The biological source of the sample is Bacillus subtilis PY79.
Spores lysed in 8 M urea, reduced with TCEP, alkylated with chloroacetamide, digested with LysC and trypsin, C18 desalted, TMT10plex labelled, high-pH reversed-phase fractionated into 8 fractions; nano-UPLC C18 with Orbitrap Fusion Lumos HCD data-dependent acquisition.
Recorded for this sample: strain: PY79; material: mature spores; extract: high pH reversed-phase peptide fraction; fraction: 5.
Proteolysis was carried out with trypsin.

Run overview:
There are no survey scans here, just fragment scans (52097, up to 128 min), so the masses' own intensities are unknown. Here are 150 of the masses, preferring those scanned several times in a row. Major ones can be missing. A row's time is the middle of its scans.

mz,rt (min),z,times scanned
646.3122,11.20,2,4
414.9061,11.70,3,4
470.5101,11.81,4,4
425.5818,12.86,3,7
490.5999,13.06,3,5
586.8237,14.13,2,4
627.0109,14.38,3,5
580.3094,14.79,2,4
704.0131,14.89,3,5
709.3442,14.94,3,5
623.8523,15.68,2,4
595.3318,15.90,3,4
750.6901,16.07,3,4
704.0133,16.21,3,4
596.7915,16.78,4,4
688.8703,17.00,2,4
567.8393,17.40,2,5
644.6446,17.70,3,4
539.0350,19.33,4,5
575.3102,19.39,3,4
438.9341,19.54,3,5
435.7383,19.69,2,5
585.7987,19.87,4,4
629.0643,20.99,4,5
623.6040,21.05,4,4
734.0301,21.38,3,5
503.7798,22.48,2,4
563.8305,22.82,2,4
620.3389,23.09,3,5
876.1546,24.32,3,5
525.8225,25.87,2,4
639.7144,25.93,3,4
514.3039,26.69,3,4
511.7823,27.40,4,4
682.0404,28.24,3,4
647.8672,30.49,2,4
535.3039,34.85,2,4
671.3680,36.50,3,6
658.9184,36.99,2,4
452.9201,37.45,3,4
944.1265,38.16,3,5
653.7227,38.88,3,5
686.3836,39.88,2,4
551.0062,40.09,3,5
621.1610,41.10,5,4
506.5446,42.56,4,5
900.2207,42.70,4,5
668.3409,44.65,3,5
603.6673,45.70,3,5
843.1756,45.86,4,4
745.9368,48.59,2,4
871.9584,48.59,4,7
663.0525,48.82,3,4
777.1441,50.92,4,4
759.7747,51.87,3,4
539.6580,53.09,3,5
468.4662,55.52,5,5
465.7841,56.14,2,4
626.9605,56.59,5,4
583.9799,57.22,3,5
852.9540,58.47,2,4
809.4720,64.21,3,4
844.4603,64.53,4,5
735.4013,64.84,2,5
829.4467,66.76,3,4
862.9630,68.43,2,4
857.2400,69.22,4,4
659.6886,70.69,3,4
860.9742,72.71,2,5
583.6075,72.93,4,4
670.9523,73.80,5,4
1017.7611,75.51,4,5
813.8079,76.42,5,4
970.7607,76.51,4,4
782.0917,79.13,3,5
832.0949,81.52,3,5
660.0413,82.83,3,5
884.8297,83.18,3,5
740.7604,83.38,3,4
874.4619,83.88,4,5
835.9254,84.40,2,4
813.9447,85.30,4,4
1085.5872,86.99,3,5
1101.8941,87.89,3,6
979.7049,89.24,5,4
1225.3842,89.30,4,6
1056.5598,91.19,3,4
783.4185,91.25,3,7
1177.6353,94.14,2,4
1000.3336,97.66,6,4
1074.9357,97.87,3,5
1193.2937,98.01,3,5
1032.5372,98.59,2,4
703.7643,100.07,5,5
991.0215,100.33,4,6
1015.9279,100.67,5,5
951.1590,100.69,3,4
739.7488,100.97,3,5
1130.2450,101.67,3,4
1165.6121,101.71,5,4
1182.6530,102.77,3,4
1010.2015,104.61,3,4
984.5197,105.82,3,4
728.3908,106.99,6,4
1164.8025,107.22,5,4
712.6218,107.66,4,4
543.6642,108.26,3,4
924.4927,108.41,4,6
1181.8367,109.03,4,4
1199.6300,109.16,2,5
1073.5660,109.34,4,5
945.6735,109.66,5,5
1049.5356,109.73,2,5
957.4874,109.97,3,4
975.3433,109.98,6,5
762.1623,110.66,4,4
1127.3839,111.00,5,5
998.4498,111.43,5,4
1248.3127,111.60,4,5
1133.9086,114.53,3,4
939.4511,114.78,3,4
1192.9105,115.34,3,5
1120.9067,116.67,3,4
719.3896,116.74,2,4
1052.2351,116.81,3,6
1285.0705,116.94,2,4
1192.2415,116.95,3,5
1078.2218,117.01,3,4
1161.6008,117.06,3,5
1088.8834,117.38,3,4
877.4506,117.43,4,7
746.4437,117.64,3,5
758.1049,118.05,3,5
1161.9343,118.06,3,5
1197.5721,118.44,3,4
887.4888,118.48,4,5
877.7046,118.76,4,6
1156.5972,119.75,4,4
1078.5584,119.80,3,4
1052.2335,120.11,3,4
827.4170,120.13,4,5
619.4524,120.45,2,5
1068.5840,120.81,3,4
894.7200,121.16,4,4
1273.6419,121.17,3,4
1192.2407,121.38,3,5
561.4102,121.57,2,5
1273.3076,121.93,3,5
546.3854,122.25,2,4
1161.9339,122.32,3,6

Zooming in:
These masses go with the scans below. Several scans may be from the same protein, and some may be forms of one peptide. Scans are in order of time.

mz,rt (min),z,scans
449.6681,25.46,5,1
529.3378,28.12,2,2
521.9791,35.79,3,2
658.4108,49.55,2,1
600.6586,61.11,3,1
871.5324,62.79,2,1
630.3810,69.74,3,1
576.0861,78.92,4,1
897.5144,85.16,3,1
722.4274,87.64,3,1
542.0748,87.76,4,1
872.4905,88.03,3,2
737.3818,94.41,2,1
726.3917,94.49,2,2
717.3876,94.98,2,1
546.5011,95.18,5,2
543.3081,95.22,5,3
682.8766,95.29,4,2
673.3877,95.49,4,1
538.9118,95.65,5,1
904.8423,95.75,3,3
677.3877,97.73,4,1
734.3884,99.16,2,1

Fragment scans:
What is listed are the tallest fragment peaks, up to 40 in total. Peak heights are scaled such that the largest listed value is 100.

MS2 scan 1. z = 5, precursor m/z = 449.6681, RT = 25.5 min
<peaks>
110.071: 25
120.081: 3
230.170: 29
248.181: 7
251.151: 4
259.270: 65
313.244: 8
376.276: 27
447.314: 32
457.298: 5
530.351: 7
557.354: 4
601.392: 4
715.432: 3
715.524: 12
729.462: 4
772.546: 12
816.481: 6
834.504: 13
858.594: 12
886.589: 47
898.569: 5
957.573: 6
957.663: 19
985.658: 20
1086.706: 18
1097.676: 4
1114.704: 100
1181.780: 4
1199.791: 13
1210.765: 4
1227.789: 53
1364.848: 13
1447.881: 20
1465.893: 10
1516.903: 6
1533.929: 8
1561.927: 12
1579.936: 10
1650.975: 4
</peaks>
Explained peaks: b6 1114.70; b7 1227.79; b4 886.59; y2 447.31; intact tag 230.17; y1 376.28; immonium H 110.07; b9-H2O 1447.88; b5 985.66; a5 957.66; a6 1086.71; a7 1199.79; b8 1364.85; a4 858.59; b3 772.55; b10-H2O 1561.93; b2 715.52; b9 1465.89; b10 1579.94; y3-CH4SO 530.35; y6-CH4SO 816.48; b11 1650.98; b7-NH3 1210.77; y4-CH4SO 601.39; b6-NH3 1097.68; int. IH 251.15; y5-CH4SO 715.43
Assignment: K(+229.16)K(+229.16)GNVEIHTNAM(+15.99)AK(+229.16) (moderate) or (+229.16)-KK(+229.16)GNVEIHTNAM(+15.99)AK(+229.16) (very weak)
Protein: Dihydrolipoyl dehydrogenase (pdhD, P21880)

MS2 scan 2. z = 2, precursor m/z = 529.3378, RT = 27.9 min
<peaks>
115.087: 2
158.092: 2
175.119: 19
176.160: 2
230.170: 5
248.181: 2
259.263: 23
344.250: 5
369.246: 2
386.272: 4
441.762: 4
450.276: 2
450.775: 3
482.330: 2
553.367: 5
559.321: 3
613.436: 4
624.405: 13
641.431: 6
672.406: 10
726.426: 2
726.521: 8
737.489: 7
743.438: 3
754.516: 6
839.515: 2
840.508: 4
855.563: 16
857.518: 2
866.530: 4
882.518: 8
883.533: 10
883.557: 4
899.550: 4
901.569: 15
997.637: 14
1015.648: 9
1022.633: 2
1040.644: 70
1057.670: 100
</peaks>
Explained peaks: p 1057.67; y1 175.12; a6 855.56; b4-NH3 624.41; y6 672.41; a5 726.52; b5-NH3 737.49; b4 641.43; b5 754.52; b3-NH3 553.37; intact tag 230.17; b6 883.56; b6-NH3 866.53; b1 386.27; a4 613.44; y5 559.32; b2-NH3 482.33; b5-NH3(2+) 369.25; y1-NH3 158.09
Assignment: (+229.16)-RIAALER (very strong)
Protein: Protein YxeE (yxeE, P54944)

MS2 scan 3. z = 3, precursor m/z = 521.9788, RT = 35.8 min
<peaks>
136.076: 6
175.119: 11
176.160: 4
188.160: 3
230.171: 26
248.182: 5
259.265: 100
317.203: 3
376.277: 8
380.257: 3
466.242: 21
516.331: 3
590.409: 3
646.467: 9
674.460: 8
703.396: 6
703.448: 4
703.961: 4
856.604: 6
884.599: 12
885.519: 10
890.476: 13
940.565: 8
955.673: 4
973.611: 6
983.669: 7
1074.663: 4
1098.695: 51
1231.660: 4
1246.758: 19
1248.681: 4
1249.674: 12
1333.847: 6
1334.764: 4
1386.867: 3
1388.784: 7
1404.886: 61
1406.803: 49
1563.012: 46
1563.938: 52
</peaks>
Explained peaks: p 1563.94; b6 1098.70; intact tag 230.17; y3 466.24; y7 890.48; b4 884.60; y1 175.12; a2 646.47; b2 674.46; b5 983.67; a4 856.60; immonium Y 136.08; a5 955.67; b1 317.20
Assignment: (+229.16)-SK(+229.16)PLVDYQR (very strong)
Protein: Probable metallo-hydrolase YqjP (yqjP, P54553)

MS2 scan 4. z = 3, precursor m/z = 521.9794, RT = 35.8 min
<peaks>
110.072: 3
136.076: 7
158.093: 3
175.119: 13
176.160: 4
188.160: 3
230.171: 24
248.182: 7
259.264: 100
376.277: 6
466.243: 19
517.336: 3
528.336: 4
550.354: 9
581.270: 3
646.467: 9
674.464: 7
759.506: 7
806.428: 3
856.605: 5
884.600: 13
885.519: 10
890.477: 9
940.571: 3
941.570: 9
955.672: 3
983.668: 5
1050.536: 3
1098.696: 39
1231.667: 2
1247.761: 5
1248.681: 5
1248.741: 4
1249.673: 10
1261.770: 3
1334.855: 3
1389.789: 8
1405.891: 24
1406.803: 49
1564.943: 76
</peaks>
The same precursor as scan 3 and at about the same time. Shared peaks include scan 3's b2, b4, b5, b6, y1, y3 and y7.
Explained peaks: b6 1098.70; intact tag 230.17; y3 466.24; y1 175.12; b4 884.60; a2 646.47; y7 890.48; b2 674.46; immonium Y 136.08; a4 856.61; b5 983.67; y1-NH3 158.09; b7 1261.77; y4 581.27; a5 955.67
Assignment: (+229.16)-SK(+229.16)PLVDYQR (very strong)
Protein: Probable metallo-hydrolase YqjP (yqjP, P54553)

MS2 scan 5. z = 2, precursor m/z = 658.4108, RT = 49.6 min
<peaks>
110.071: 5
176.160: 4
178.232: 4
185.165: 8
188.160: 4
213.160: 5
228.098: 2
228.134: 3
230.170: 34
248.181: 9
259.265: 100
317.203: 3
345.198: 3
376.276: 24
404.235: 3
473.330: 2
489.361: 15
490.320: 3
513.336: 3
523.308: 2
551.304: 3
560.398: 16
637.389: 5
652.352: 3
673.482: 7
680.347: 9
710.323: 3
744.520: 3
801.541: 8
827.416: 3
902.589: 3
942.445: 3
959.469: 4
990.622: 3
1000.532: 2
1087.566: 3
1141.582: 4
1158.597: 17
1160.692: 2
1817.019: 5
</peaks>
Explained peaks: intact tag 230.17; y1 376.28; y3 560.40; y2 489.36; a2 185.17; y6 801.54; y4 673.48; b2 213.16; y5 744.52; y7 902.59
Assignment: VLNSTGALALK(+229.16) (very strong)
Protein: Dihydrolipoyl dehydrogenase (pdhD, P21880)

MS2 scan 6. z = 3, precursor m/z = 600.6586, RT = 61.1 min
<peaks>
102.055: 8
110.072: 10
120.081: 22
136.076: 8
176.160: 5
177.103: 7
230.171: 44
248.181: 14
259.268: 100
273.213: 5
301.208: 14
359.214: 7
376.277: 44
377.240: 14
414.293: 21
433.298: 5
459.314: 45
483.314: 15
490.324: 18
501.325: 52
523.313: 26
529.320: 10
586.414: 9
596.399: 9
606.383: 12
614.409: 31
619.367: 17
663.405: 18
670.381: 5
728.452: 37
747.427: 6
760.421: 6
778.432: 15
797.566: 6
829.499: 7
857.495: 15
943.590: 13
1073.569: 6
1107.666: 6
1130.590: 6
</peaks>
Explained peaks: b3 501.33; y2-CH4SO 459.31; y1 376.28; intact tag 230.17; b5 728.45; b4 614.41; y2 523.31; immonium F 120.08; b2 414.29; y4-CH4SO 663.41; y5-CH4SO 778.43; b6 857.50; b3-H2O 483.31; b1 301.21; y3-CH4SO 606.38; a4 586.41; b4-H2O 596.40; immonium E 102.06; a6 829.50; b8 1073.57; b9 1130.59; y3 670.38; a1 273.21
Assignment: (+229.16)-ALSLNETDGFM(+15.99)K(+229.16) (very strong)
Protein: Dihydrolipoyl dehydrogenase (pdhD, P21880)

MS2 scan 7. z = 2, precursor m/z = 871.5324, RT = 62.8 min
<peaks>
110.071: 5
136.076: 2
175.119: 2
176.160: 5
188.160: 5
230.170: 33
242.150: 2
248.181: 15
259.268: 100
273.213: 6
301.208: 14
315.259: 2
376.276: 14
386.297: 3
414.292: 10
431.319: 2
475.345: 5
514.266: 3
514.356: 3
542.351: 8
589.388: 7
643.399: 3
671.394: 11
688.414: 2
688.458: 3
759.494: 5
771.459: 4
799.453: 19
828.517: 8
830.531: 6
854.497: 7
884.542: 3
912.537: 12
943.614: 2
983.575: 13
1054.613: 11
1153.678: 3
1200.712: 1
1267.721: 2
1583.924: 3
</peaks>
Explained peaks: intact tag 230.17; b5 799.45; y1 376.28; b1 301.21; b7 983.58; b6 912.54; b4 671.39; b8 1054.61; b2 414.29; b3 542.35; y3 589.39; y6 830.53; a1 273.21; y5 759.49; y2 475.35; a5 771.46; a3 514.36; y4 688.46; a2 386.30; b9 1153.68; a6 884.54; a4 643.40; y7 943.61; b10 1267.72; int. LQ 242.15; y9 1200.71
Assignment: (+229.16)-ALQEQLAAVNVK(+229.16) (very strong)
Protein: Probable metallo-hydrolase YqjP (yqjP, P54553)

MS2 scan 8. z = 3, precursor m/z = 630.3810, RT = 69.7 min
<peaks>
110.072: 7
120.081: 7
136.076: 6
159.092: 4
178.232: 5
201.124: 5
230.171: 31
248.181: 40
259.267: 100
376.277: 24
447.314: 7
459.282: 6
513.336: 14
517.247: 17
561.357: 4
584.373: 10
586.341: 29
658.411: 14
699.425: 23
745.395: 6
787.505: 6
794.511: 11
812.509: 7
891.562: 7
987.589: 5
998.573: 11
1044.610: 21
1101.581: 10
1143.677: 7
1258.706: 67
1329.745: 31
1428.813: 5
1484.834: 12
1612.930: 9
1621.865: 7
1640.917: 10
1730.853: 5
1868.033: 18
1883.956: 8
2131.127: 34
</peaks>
Explained peaks: intact tag 230.17; b4 586.34; y1 376.28; b5 699.43; y2 513.34; y5 794.51; b8 998.57; y3 584.37; b6 812.51; y6 891.56; immonium H 110.07
Assignment: (+229.16)-AIGDIIEGPPLAHK(+229.16) (very strong)
Protein: Dihydrolipoyl dehydrogenase (pdhD, P21880)

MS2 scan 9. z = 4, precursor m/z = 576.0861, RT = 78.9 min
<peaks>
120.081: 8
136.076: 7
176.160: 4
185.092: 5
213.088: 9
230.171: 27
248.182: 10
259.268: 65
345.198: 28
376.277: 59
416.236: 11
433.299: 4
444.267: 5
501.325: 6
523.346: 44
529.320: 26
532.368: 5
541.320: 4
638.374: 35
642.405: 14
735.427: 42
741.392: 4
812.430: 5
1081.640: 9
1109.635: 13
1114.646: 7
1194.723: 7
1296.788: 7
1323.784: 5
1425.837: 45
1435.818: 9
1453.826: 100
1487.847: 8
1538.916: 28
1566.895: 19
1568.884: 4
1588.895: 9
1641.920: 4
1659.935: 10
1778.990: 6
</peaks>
Explained peaks: b12 1453.83; y1 376.28; a12 1425.84; y2 523.35; y4 735.43; y3 638.37; b1 345.20; intact tag 230.17; b3 529.32; b4 642.41; b2 416.24; y13 1659.94; y12 1588.90; int. PN(+0.98) 213.09; b12-H2O 1435.82; y11 1487.85; immonium F 120.08; b9 1114.65; b15 1778.99; a3 501.33; int. PN(+0.98)-CO 185.09; y13-H2O 1641.92
Assignment: (+229.16)-N(+0.98)AIIATGSRPIELPN(+0.98)FK(+229.16) (very strong)
Protein: Dihydrolipoyl dehydrogenase (pdhD, P21880)

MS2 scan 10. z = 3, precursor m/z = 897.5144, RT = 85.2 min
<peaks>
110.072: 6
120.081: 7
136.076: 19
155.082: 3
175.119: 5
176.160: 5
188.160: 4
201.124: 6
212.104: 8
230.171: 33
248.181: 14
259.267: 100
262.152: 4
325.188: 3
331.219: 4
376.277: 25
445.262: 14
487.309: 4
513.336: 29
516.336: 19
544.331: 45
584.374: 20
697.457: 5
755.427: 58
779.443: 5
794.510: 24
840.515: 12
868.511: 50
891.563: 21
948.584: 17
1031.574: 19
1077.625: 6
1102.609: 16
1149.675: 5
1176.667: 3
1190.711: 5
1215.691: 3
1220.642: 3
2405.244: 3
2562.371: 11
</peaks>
Relative to scan 8, this peptide measures about 801.40 Da heavier. Shared peaks include scan 8's y1, y2, y3, y5 and y6.
Explained peaks: b5 755.43; b6 868.51; b3 544.33; intact tag 230.17; y2 513.34; y1 376.28; y5 794.51; y6 891.56; y3 584.37; b7 1031.57; a3 516.34; immonium Y 136.08; y7 948.58; b8 1102.61; b2 445.26; a6 840.52; int. PN 212.10; y8 1077.63; immonium H 110.07; y9 1190.71; y4 697.46; b1 331.22; int. GP 155.08; int. PNI 325.19; b9 1215.69
Assignment: (+229.16)-TNVPNIYAIGDIIEGPPLAHK(+229.16) (very strong)
Protein: Dihydrolipoyl dehydrogenase (pdhD, P21880)

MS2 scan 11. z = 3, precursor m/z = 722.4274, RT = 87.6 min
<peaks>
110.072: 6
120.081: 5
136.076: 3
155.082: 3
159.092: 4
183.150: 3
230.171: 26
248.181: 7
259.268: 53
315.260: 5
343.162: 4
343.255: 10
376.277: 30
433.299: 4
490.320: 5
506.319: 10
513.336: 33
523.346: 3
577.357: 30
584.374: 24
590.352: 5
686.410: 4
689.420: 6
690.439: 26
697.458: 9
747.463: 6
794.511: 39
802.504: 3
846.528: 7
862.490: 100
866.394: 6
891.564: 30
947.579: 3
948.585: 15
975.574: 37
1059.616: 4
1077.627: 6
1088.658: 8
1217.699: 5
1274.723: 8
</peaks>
Against scan 8, this peptide measures about 276.14 Da heavier. Shared peaks include scan 8's y1, y2, y3, y5 and y6. Moved by the same mass: that scan's b4 to 862.49 (b6 here), b5 to 975.57 (b7 here), b6 to 1088.66 (b8 here), b8 to 1274.72 (b10 here).
Explained peaks: b6 862.49; y5 794.51; b7 975.57; y2 513.34; y1 376.28; y6 891.56; b3 577.36; b4 690.44; intact tag 230.17; y3 584.37; y7 948.59; b2 506.32; b1 343.26; y4 697.46; b8 1088.66; b10 1274.72; b5 747.46; immonium H 110.07; y8 1077.63; b9 1217.70; a1 315.26; y8-H2O 1059.62; immonium Y 136.08; a7 947.58; int. GP 155.08
Assignment: (+229.16)-IYAIGDIIEGPPLAHK(+229.16) (very strong)
Protein: Dihydrolipoyl dehydrogenase (pdhD, P21880)

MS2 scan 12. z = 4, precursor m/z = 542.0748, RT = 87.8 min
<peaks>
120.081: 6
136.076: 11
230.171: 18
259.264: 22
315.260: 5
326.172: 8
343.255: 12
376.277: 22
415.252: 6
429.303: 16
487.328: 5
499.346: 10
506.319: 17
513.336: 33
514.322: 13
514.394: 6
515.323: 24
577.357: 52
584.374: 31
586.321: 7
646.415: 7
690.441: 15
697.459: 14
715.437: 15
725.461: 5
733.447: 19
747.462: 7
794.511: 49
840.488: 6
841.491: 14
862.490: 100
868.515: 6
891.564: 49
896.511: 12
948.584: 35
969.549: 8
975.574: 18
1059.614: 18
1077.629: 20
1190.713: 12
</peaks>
Same neutral mass as scan 11, in a different charge state and at about the same time. The peaks in common include scan 11's y1, y2, y3, y4, y5, y6, y7 and y8.
Explained peaks: b6 862.49; b3 577.36; y5 794.51; y6 891.56; y7 948.58; y2 513.34; y3 584.37; y1 376.28; y8 1077.63; b7 975.57; y8-H2O 1059.61; intact tag 230.17; b2 506.32; b4 690.44; y4 697.46; y9 1190.71; b1 343.26; immonium Y 136.08; b5 747.46; a1 315.26
Assignment: (+229.16)-IYAIGDIIEGPPLAHK(+229.16) (very strong)
Protein: Dihydrolipoyl dehydrogenase (pdhD, P21880)

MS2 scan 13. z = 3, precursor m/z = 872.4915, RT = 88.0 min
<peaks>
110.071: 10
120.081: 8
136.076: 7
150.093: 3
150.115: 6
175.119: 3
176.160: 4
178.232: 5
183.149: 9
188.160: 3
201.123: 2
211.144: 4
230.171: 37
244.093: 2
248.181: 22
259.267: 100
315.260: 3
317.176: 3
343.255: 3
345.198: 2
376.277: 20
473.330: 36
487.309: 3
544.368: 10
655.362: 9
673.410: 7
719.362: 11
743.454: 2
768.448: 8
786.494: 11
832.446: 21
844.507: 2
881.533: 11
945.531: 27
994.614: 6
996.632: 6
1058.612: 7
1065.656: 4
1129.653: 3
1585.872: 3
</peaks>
Explained peaks: intact tag 230.17; y2 473.33; b7 945.53; b6 832.45; y1 376.28; b5 719.36; y5 786.49; b7-CH4SO 881.53; y3 544.37; b5-CH4SO 655.36; b6-CH4SO 768.45; b8 1058.61; y4 673.41; y7 996.63; b8-CH4SO 994.61; b9-CH4SO 1065.66; b9 1129.65
Assignment: (+229.16)-M(+15.99)LGGDLLLANSSSNPILEAPK(+229.16) picked at isotope +1 (strong)
Protein: Probable metallo-hydrolase YqjP (yqjP, P54553)

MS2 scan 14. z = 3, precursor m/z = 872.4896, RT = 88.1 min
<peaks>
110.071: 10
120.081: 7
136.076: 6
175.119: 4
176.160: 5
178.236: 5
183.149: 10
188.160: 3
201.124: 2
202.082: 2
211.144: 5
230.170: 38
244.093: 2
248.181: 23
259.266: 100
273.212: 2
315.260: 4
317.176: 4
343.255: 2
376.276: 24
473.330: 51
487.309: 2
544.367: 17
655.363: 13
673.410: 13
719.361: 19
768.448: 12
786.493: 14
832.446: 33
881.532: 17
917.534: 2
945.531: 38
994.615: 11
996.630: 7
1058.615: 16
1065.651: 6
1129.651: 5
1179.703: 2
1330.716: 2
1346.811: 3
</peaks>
Explained peaks: y2 473.33; b7 945.53; intact tag 230.17; b6 832.45; y1 376.28; b5 719.36; b7-CH4SO 881.53; y3 544.37; b8 1058.62; y5 786.49; b5-CH4SO 655.36; y4 673.41; b6-CH4SO 768.45; b8-CH4SO 994.62; int. PI-CO 183.15; y7 996.63; b9-CH4SO 1065.65; int. PI 211.14; b9 1129.65; a7 917.53; int. NS 202.08; y9-H2O 1179.70; b11 1330.72
Assignment: (+229.16)-M(+15.99)LGGDLLLANSSSNPILEAPK(+229.16) picked at isotope +1 (very strong)
Protein: Probable metallo-hydrolase YqjP (yqjP, P54553)

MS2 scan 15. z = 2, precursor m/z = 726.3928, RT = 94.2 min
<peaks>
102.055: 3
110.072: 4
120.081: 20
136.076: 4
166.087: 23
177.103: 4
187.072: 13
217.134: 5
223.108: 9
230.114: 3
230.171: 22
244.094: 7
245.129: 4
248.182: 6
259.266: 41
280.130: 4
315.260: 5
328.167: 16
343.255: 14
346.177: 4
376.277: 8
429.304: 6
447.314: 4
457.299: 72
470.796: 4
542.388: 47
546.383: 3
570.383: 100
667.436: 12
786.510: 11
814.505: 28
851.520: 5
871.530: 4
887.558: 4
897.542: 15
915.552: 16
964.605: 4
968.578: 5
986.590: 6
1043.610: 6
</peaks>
Explained peaks: b3 570.38; b2 457.30; a3 542.39; b5 814.51; y1 166.09; intact tag 230.17; immonium F 120.08; int. PFT-H2O 328.17; b6 915.55; b6-H2O 897.54; b1 343.26; int. GE 187.07; b4 667.44; a5 786.51; y2 223.11; int. GEG 244.09; b8 1043.61; b7 986.59; a2 429.30; a1 315.26; int. PF-CO 217.13; b7-H2O 968.58; int. PFT 346.18; a6 887.56; y3 280.13; int. PF 245.13; immonium E 102.06; int. TAG 230.11
Assignment: (+229.16)-LNIPFTAGEGGF (very strong)
Protein: Protein YxeE (yxeE, P54944)

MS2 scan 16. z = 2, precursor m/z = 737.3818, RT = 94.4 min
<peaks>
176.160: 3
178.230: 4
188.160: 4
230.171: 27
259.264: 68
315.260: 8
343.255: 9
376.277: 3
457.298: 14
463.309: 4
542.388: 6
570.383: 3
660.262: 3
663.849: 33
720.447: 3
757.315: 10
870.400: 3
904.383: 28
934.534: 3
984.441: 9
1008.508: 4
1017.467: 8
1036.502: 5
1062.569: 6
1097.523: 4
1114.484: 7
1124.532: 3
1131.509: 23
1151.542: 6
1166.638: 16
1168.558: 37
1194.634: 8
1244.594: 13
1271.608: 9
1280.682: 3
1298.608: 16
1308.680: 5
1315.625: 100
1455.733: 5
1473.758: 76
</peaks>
Compared with scan 15, this peptide measures about 21.98 Da heavier. Recurring here: that scan's b1, b2 and b3.
Explained peaks: p 1473.76; y9 904.38; intact tag 230.17; y11 1131.51; a9 1166.64; b2 457.30; b1 343.26; b9 1194.63; y10 1017.47; a1 315.26; y11-NH3 1114.48; a3 542.39; b11 1308.68; b3 570.38; y7 660.26; a11 1280.68
Assignment: (+229.16)-LNIPFTAGEGGF and a sodium ion in place of a proton (+21.982 Da), position not fixed by the fragments (strong)
Protein: Protein YxeE (yxeE, P54944)

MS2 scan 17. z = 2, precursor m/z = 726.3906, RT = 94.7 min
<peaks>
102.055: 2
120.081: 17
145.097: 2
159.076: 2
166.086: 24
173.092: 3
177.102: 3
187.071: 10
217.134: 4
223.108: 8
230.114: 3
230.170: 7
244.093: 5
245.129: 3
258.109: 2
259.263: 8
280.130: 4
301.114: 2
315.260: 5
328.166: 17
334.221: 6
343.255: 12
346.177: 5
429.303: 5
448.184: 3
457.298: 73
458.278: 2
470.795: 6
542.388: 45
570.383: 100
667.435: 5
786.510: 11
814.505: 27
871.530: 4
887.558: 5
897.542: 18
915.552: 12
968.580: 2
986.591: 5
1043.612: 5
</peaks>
The same precursor as scan 15. Recurring here: scan 15's b4, b5, b6, b7, b8, y1, y2 and y3.
Explained peaks: b3 570.38; b2 457.30; a3 542.39; b5 814.51; y1 166.09; b6-H2O 897.54; int. PFT-H2O 328.17; immonium F 120.08; b1 343.26; b6 915.55; a5 786.51; int. GE 187.07; y2 223.11; intact tag 230.17; b8 1043.61; a2 429.30; b7 986.59; int. PFT 346.18; a1 315.26; int. GEG 244.09; a6 887.56; b4 667.44; int. PF-CO 217.13; y3 280.13; int. PF 245.13; y5-H2O 448.18; int. TA 173.09; int. TAG 230.11; immonium E 102.06; b7-H2O 968.58; int. AGE 258.11; int. GEGG 301.11; int. TA-CO 145.10; int. GE-CO 159.08
Assignment: (+229.16)-LNIPFTAGEGGF (very strong)
Protein: Protein YxeE (yxeE, P54944)

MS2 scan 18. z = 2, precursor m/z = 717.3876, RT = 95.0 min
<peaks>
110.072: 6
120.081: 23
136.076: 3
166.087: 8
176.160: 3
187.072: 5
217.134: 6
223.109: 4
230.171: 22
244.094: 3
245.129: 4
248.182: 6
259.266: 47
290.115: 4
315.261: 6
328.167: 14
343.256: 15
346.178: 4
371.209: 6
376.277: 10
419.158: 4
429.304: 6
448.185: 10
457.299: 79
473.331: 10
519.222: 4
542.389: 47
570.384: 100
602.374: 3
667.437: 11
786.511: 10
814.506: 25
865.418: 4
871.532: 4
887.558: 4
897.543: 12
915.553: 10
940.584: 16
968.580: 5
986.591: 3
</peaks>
Against scan 17, this peptide measures about 18.01 Da lighter. The peaks in common include that scan's b2, b3, b4, b5, b6, b7, y1 and y2.
Explained peaks: b3 570.38; b2 457.30; a3 542.39; b5 814.51; immonium F 120.08; intact tag 230.17; b1 343.26; int. PFT-H2O 328.17; b6-H2O 897.54; b4 667.44; y5 448.19; b6 915.55; a5 786.51; y1 166.09; a1 315.26; a2 429.30; int. PF-CO 217.13; b7-H2O 968.58; int. PF 245.13; int. PFT 346.18; a6 887.56; y2 223.11; y6 519.22; b7 986.59
Assignment: (+229.16)-LNIPFTAGE(-18.01)GGF (strong)
Protein: Protein YxeE (yxeE, P54944)

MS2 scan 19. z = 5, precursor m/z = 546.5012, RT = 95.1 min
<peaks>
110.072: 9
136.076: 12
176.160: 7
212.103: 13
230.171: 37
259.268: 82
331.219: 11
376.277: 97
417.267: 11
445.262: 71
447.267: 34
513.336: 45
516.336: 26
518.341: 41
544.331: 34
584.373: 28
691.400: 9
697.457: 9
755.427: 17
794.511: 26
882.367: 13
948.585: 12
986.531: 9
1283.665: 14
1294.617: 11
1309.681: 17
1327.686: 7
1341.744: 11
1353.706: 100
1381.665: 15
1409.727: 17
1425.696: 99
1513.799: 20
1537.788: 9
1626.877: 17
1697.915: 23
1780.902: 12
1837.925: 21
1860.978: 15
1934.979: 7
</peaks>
Compared with scan 10, this peptide measures about 37.95 Da heavier. The peaks in common include scan 10's b3, b5, y1, y2, y3, y4, y5 and y7.
Explained peaks: y1 376.28; b2 445.26; y2 513.34; intact tag 230.17; b3 544.33; y3 584.37; y5 794.51; a3 516.34; y14 1697.92; b15 1837.93; y12 1513.80; y13 1626.88; b5 755.43; y15 1860.98; int. PN 212.10; b14 1780.90; y7 948.59; immonium Y 136.08; b1 331.22; y10 1341.74; a2 417.27; y4 697.46; immonium H 110.07; b16 1934.98
Assignment: (+229.16)-TNVPNIYAIGDIIEGPPLAHK(+229.16), carrying a calcium ion in place of two protons (+37.947 Da) at an undetermined site (strong)
Protein: Dihydrolipoyl dehydrogenase (pdhD, P21880)

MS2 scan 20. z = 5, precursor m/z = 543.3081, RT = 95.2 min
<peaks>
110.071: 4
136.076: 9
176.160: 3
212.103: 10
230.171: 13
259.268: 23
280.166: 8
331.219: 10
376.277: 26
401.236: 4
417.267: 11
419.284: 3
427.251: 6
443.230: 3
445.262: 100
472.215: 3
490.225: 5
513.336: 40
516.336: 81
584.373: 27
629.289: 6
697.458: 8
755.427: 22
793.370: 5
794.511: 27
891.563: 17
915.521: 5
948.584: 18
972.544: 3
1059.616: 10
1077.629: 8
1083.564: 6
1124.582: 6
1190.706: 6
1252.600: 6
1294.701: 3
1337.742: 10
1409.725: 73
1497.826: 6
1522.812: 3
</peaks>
Relative to scan 10, this peptide measures about 21.98 Da heavier. Shared peaks include scan 10's y2, y3, y4, y5, y6, y7, y8 and y9.
Explained peaks: b2 445.26; a3 516.34; b11 1409.73; y2 513.34; y3 584.37; y5 794.51; y1 376.28; b5 755.43; y7 948.58; y6 891.56; intact tag 230.17; a2 417.27; b1 331.22; y8-H2O 1059.62; int. PN 212.10; immonium Y 136.08; y4 697.46; y8 1077.63; y12 1497.83; y9 1190.71; b2-H2O 427.25; immonium H 110.07; b12 1522.81
Assignment: (+229.16)-TNVPNIYAIGDIIEGPPLAHK(+229.16) with a sodium ion in place of a proton (+21.982 Da) (unlocalised) (strong)
Protein: Dihydrolipoyl dehydrogenase (pdhD, P21880)

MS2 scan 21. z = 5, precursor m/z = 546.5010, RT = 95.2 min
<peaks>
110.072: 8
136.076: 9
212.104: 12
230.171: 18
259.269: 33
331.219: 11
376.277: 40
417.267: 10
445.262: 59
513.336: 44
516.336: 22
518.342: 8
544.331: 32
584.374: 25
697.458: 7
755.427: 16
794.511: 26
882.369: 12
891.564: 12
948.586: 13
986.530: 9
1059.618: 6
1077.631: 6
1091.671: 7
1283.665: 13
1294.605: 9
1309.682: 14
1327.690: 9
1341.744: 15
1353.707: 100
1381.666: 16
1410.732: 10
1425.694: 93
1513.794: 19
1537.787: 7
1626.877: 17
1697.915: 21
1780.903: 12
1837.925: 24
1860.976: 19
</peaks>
The same precursor as scan 19 and at about the same time. The peaks in common include that scan's y4, y5, y7, y10, y12, y13, y14 and y15.
Explained peaks: b2 445.26; y2 513.34; y1 376.28; b3 544.33; y5 794.51; y3 584.37; b15 1837.93; a3 516.34; y14 1697.92; y12 1513.79; y15 1860.98; intact tag 230.17; y13 1626.88; b5 755.43; y10 1341.74; y7 948.59; b14 1780.90; y6 891.56; int. PN 212.10; b1 331.22; a2 417.27; immonium Y 136.08; immonium H 110.07; y4 697.46
Assignment: (+229.16)-TNVPNIYAIGDIIEGPPLAHK(+229.16) plus a calcium ion in place of two protons (+37.947 Da), site not determined (strong)
Protein: Dihydrolipoyl dehydrogenase (pdhD, P21880)

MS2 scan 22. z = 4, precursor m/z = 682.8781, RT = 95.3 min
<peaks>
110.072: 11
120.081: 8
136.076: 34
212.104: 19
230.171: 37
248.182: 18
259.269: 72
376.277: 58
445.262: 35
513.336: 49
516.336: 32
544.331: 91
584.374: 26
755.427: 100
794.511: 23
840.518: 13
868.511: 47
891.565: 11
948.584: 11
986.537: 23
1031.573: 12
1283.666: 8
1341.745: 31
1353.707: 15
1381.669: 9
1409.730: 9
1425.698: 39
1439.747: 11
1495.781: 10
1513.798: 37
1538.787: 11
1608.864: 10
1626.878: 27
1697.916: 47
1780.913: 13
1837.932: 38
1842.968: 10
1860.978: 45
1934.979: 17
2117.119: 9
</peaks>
Relative to scan 10, this peptide measures about 37.96 Da heavier. The peaks in common include scan 10's b6, b7, y1, y2, y3, y5, y6 and y7.
Explained peaks: b5 755.43; b3 544.33; y1 376.28; y2 513.34; b6 868.51; y14 1697.92; y15 1860.98; b15 1837.93; y12 1513.80; intact tag 230.17; b2 445.26; immonium Y 136.08; a3 516.34; y10 1341.75; y13 1626.88; y3 584.37; y5 794.51; int. PN 212.10; b16 1934.98; b14 1780.91; a6 840.52; b7 1031.57; y6 891.57; y7 948.58; immonium H 110.07; y11-NH3 1439.75; y15-H2O 1842.97; y12-H2O 1495.78; y13-H2O 1608.86
Assignment: (+229.16)-TNVPNIYAIGDIIEGPPLAHK(+229.16) with a potassium ion in place of a proton (+37.956 Da); the site is not settled (strong)
Protein: Dihydrolipoyl dehydrogenase (pdhD, P21880)

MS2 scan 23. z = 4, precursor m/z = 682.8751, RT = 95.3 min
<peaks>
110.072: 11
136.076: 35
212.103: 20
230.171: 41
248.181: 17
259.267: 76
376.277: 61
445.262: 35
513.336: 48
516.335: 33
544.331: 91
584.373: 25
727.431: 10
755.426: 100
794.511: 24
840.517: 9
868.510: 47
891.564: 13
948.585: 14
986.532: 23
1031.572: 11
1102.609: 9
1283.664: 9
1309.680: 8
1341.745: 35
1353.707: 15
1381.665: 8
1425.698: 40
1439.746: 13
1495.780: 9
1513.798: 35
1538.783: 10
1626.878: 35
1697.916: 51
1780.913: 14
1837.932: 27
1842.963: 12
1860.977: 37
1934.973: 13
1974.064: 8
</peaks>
Same neutral mass as scan 19, in a different charge state and at about the same time. Recurring here: scan 19's y3, y5, y7, y10, y12, y13, y14 and y15.
Explained peaks: b5 755.43; b3 544.33; y1 376.28; y14 1697.92; y2 513.34; b6 868.51; intact tag 230.17; y15 1860.98; y12 1513.80; y13 1626.88; b2 445.26; y10 1341.75; immonium Y 136.08; a3 516.34; b15 1837.93; y3 584.37; y5 794.51; int. PN 212.10; y7 948.59; b14 1780.91; y6 891.56; y11-NH3 1439.75; b16 1934.97; y15-H2O 1842.96; immonium H 110.07; b7 1031.57; a5 727.43; y12-H2O 1495.78; b8 1102.61; a6 840.52; y16 1974.06
Assignment: (+229.16)-TNVPNIYAIGDIIEGPPLAHK(+229.16) with a calcium ion in place of two protons (+37.947 Da); the site is not settled (strong)
Protein: Dihydrolipoyl dehydrogenase (pdhD, P21880)

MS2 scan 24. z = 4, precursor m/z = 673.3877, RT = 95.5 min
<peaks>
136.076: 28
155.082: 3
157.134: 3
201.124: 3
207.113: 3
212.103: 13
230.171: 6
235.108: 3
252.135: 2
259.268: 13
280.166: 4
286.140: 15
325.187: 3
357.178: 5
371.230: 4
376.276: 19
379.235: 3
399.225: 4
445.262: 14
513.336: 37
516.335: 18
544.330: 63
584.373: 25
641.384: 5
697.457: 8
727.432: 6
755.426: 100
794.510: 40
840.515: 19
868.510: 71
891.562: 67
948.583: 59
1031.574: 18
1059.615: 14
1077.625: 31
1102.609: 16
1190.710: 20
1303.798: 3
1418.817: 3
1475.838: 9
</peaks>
The same neutral mass as scan 10, at another charge, but 10 min later. Shared peaks include scan 10's y2, y3, y4, y5, y6, y7, y8 and y9.
Explained peaks: b5 755.43; b6 868.51; y6 891.56; b3 544.33; y7 948.58; y5 794.51; y2 513.34; y8 1077.63; immonium Y 136.08; y3 584.37; y9 1190.71; y1 376.28; a6 840.52; b7 1031.57; a3 516.34; b8 1102.61; int. IGD 286.14; y8-H2O 1059.62; b2 445.26; int. PN 212.10; y12 1475.84; y4 697.46; intact tag 230.17; a5 727.43; int. AIGD 357.18; b4 641.38; int. IGDI 399.23; int. YA 235.11; int. GP 155.08; int. YA-CO 207.11; y10 1303.80; y11 1418.82; int. PNI 325.19; int. PPLA 379.24; int. GPP 252.14
Assignment: (+229.16)-TNVPNIYAIGDIIEGPPLAHK(+229.16) (very strong)
Protein: Dihydrolipoyl dehydrogenase (pdhD, P21880)

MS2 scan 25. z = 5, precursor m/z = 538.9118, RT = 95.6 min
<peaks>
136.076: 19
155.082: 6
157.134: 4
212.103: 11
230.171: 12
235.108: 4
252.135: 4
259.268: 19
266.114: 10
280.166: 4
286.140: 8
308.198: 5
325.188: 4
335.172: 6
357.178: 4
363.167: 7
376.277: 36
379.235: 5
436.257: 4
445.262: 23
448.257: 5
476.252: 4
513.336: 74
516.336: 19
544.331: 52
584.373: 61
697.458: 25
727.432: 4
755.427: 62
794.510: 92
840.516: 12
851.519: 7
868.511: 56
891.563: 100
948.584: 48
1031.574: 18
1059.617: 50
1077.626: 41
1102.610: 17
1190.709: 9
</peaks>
The same neutral mass as scan 24, at another charge and at about the same time. Recurring here: that scan's y2, y3, y4, y5, y6, y7, y8 and y9.
Explained peaks: y6 891.56; y5 794.51; y2 513.34; b5 755.43; y3 584.37; b6 868.51; b3 544.33; y8-H2O 1059.62; y7 948.58; y8 1077.63; y1 376.28; y4 697.46; b2 445.26; a3 516.34; immonium Y 136.08; b7 1031.57; b8 1102.61; intact tag 230.17; a6 840.52; int. PN 212.10; y9 1190.71; int. IGD 286.14; int. GP 155.08; int. PPL 308.20; int. PPLA 379.24; int. GPP 252.14; a5 727.43; int. AIGD 357.18; int. YA 235.11; int. PNI 325.19
Assignment: (+229.16)-TNVPNIYAIGDIIEGPPLAHK(+229.16) (very strong)
Protein: Dihydrolipoyl dehydrogenase (pdhD, P21880)

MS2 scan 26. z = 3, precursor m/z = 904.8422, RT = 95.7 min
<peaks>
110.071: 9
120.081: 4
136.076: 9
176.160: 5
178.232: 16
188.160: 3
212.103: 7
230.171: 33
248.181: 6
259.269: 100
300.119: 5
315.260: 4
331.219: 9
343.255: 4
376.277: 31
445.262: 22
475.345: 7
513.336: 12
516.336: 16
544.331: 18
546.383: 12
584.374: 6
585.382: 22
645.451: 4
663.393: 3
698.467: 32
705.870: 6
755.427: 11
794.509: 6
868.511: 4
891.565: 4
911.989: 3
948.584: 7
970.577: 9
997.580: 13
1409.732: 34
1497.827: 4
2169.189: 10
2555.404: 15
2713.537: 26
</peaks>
Same neutral mass as scan 20, in a different charge state. A modification may sit on another residue here, which would move the fragments between the two sites. Shared peaks include scan 20's b5, y1, y2, y3, y5, y6, y7 and y12.
Explained peaks: intact tag 230.17; y1 376.28; b2 445.26; b3 544.33; a3 516.34; y2 513.34; b5 755.43; y18 2169.19; b1 331.22; immonium Y 136.08; immonium H 110.07; y7 948.58; y3 584.37; y5 794.51; b6 868.51; y12 1497.83; y6 891.57; y10(2+) 663.39
Assignment: (+229.16)-TNVPNIYAIGDIIEGPPLAHK(+229.16) + a sodium ion in place of a proton (+21.982 Da) (site open) (strong)
Protein: Dihydrolipoyl dehydrogenase (pdhD, P21880)

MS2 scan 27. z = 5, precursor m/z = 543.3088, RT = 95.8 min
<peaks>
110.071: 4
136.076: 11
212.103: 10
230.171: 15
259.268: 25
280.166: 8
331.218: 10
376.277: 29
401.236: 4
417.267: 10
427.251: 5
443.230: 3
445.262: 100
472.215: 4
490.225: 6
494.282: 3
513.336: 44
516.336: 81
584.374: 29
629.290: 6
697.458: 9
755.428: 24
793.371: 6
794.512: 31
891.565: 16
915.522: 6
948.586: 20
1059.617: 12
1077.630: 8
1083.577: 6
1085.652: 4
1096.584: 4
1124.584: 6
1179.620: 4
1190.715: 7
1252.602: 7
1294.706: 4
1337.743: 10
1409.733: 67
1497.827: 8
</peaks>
Same neutral mass as scan 26, in a different charge state and at about the same time. A modification may sit on another residue here, which would move the fragments between the two sites. Recurring here: scan 26's b5, y1, y2, y3, y5, y6, y7 and y12.
Explained peaks: b2 445.26; a3 516.34; b11 1409.73; y2 513.34; y5 794.51; y1 376.28; y3 584.37; b5 755.43; y7 948.59; y6 891.57; intact tag 230.17; y8-H2O 1059.62; immonium Y 136.08; b1 331.22; int. PN 212.10; a2 417.27; y4 697.46; y8 1077.63; y12 1497.83; y9 1190.72; b2-H2O 427.25; immonium H 110.07
Assignment: (+229.16)-TNVPNIYAIGDIIEGPPLAHK(+229.16), carrying a sodium ion in place of a proton (+21.982 Da) at an undetermined site (strong)
Protein: Dihydrolipoyl dehydrogenase (pdhD, P21880)

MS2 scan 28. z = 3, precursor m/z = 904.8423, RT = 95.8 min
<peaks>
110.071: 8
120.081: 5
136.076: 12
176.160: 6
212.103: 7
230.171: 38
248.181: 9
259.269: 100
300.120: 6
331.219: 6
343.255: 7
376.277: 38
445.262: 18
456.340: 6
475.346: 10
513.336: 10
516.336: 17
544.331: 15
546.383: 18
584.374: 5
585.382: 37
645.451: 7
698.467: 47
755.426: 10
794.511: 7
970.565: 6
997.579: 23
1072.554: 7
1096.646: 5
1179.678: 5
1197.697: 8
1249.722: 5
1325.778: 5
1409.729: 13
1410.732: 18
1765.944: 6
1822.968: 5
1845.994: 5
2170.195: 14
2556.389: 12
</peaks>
Explained peaks: y1 376.28; intact tag 230.17; b11 M+1 1410.73; b2 445.26; a3 516.34; b3 544.33; b11 1409.73; immonium Y 136.08; b5 755.43; y2 513.34; immonium H 110.07; b9-H2O 1197.70; y5 794.51; b1 331.22; y3 584.37
Assignment: (+229.16)-TNVPNIYAIGDIIEGPPLAHK(+229.16) with a sodium ion in place of a proton (+21.982 Da); the site is not settled (weak)
Protein: Dihydrolipoyl dehydrogenase (pdhD, P21880), if the peptide is right

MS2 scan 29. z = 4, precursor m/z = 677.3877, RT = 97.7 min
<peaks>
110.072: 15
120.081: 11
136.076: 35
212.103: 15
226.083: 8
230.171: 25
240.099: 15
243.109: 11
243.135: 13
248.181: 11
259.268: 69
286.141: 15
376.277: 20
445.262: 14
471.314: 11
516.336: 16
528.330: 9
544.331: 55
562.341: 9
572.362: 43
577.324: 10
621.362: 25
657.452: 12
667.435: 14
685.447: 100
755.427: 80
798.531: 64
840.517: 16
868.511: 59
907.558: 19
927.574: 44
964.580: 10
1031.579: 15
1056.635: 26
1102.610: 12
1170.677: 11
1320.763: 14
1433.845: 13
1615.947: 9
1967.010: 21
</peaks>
Explained peaks: b5 755.43; b6 868.51; b3 544.33; immonium Y 136.08; intact tag 230.17; y1 376.28; y6 907.56; a6 840.52; a3 516.34; int. IGD 286.14; immonium H 110.07; b7 1031.58; b2 445.26; b8 1102.61; y7 964.58
Assignment: (+229.16)-TNVPNIYAIGDIIEGP(+15.99)PLAHK(+229.16) (very weak) or (+229.16)-TNVPNIYAIGDIIEGPP(+15.99)LAHK(+229.16) (very weak) or (+229.16)-TNVPNIYAIGDIIEGPPLAH(+15.99)K(+229.16) (very weak)
Protein: Dihydrolipoyl dehydrogenase (pdhD, P21880), if the peptide is right

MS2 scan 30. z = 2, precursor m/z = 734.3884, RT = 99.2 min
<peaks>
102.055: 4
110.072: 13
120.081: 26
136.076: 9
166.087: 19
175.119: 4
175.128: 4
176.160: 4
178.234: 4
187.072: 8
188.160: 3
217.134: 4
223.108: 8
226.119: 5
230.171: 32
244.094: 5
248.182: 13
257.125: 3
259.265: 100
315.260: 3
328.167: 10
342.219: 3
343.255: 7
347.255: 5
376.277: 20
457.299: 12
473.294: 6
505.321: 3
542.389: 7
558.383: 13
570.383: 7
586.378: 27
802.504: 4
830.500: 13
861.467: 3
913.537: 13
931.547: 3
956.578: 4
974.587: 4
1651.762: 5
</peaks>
Relative to scan 15, the neutral mass is about 15.99 Da heavier. Shared peaks include scan 15's b1, b2, b3, y1 and y2. Shifted by that mass: that scan's b5 to 830.50, b6 to 931.55.
Explained peaks: intact tag 230.17; immonium F 120.08; y1 166.09; b6-H2O 913.54; b5 830.50; b2 457.30; y2 223.11; b3 570.38; b1 343.26; a3 542.39; int. GEG 244.09; immonium E 102.06; a5 802.50; a1 315.26; b6 931.55
Assignment: (+229.16)-LNIP(+15.99)FTAGEGGF (moderate)
Protein: Protein YxeE (yxeE, P54944), if the peptide is right

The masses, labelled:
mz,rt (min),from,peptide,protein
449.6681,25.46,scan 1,K(+229.16)K(+229.16)GNVEIHTNAM(+15.99)AK(+229.16) (site uncertain),pdhD
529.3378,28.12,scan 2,(+229.16)-RIAALER,yxeE
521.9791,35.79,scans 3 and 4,(+229.16)-SK(+229.16)PLVDYQR,yqjP
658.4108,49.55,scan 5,VLNSTGALALK(+229.16),pdhD
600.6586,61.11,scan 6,(+229.16)-ALSLNETDGFM(+15.99)K(+229.16),pdhD
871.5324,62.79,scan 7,(+229.16)-ALQEQLAAVNVK(+229.16),yqjP
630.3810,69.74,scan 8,(+229.16)-AIGDIIEGPPLAHK(+229.16),pdhD
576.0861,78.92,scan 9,(+229.16)-N(+0.98)AIIATGSRPIELPN(+0.98)FK(+229.16),pdhD
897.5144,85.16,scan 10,(+229.16)-TNVPNIYAIGDIIEGPPLAHK(+229.16),pdhD
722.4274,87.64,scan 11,(+229.16)-IYAIGDIIEGPPLAHK(+229.16),pdhD
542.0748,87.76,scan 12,(+229.16)-IYAIGDIIEGPPLAHK(+229.16),pdhD
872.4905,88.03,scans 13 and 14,(+229.16)-M(+15.99)LGGDLLLANSSSNPILEAPK(+229.16) picked at isotope +1,yqjP
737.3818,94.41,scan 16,(+229.16)-LNIPFTAGEGGF with a sodium ion in place of a proton (+21.982 Da) (unlocalised),yxeE
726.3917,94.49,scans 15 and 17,(+229.16)-LNIPFTAGEGGF,yxeE
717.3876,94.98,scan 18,(+229.16)-LNIPFTAGE(-18.01)GGF,yxeE
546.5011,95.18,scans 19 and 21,"(+229.16)-TNVPNIYAIGDIIEGPPLAHK(+229.16) and a calcium ion in place of two protons (+37.947 Da), position not fixed by the fragments",pdhD
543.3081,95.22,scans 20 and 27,"(+229.16)-TNVPNIYAIGDIIEGPPLAHK(+229.16), carrying a sodium ion in place of a proton (+21.982 Da) at an undetermined site",pdhD
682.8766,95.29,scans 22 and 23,"(+229.16)-TNVPNIYAIGDIIEGPPLAHK(+229.16), carrying a calcium ion in place of two protons (+37.947 Da) at an undetermined site",pdhD
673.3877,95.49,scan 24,(+229.16)-TNVPNIYAIGDIIEGPPLAHK(+229.16),pdhD
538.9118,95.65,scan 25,(+229.16)-TNVPNIYAIGDIIEGPPLAHK(+229.16),pdhD
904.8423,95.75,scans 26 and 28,(+229.16)-TNVPNIYAIGDIIEGPPLAHK(+229.16) with a sodium ion in place of a proton (+21.982 Da) (unlocalised),pdhD
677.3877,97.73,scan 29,(+229.16)-TNVPNIYAIGDIIEGP(+15.99)PLAHK(+229.16) (only a guess),"pdhD, if the peptide is right"
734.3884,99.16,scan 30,(+229.16)-LNIP(+15.99)FTAGEGGF (uncertain),"yxeE, if the peptide is right"

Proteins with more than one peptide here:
- Scans 1, 5, 6, 8, 9, 10, 11, 12, 19, 20, 21, 22, 23, 24, 25, 26 and 27: 7 peptides of Dihydrolipoyl dehydrogenase (pdhD, P21880). These scans cover residues 142-158, 163-173, 229-242, 305-325 and 389-400 of its 470 residues. Scans 28 and 29 may belong here too.
- Scans 2, 15, 16, 17 and 18: 2 peptides of Protein YxeE (yxeE, P54944). These scans cover residues 46-52 and 110-121 of its 121 residues. Scan 30 may belong here too.
- Scans 3, 4, 7, 13 and 14: 3 peptides of Probable metallo-hydrolase YqjP (yqjP, P54553). These scans cover residues 45-56, 180-200 and 206-214 of its 319 residues.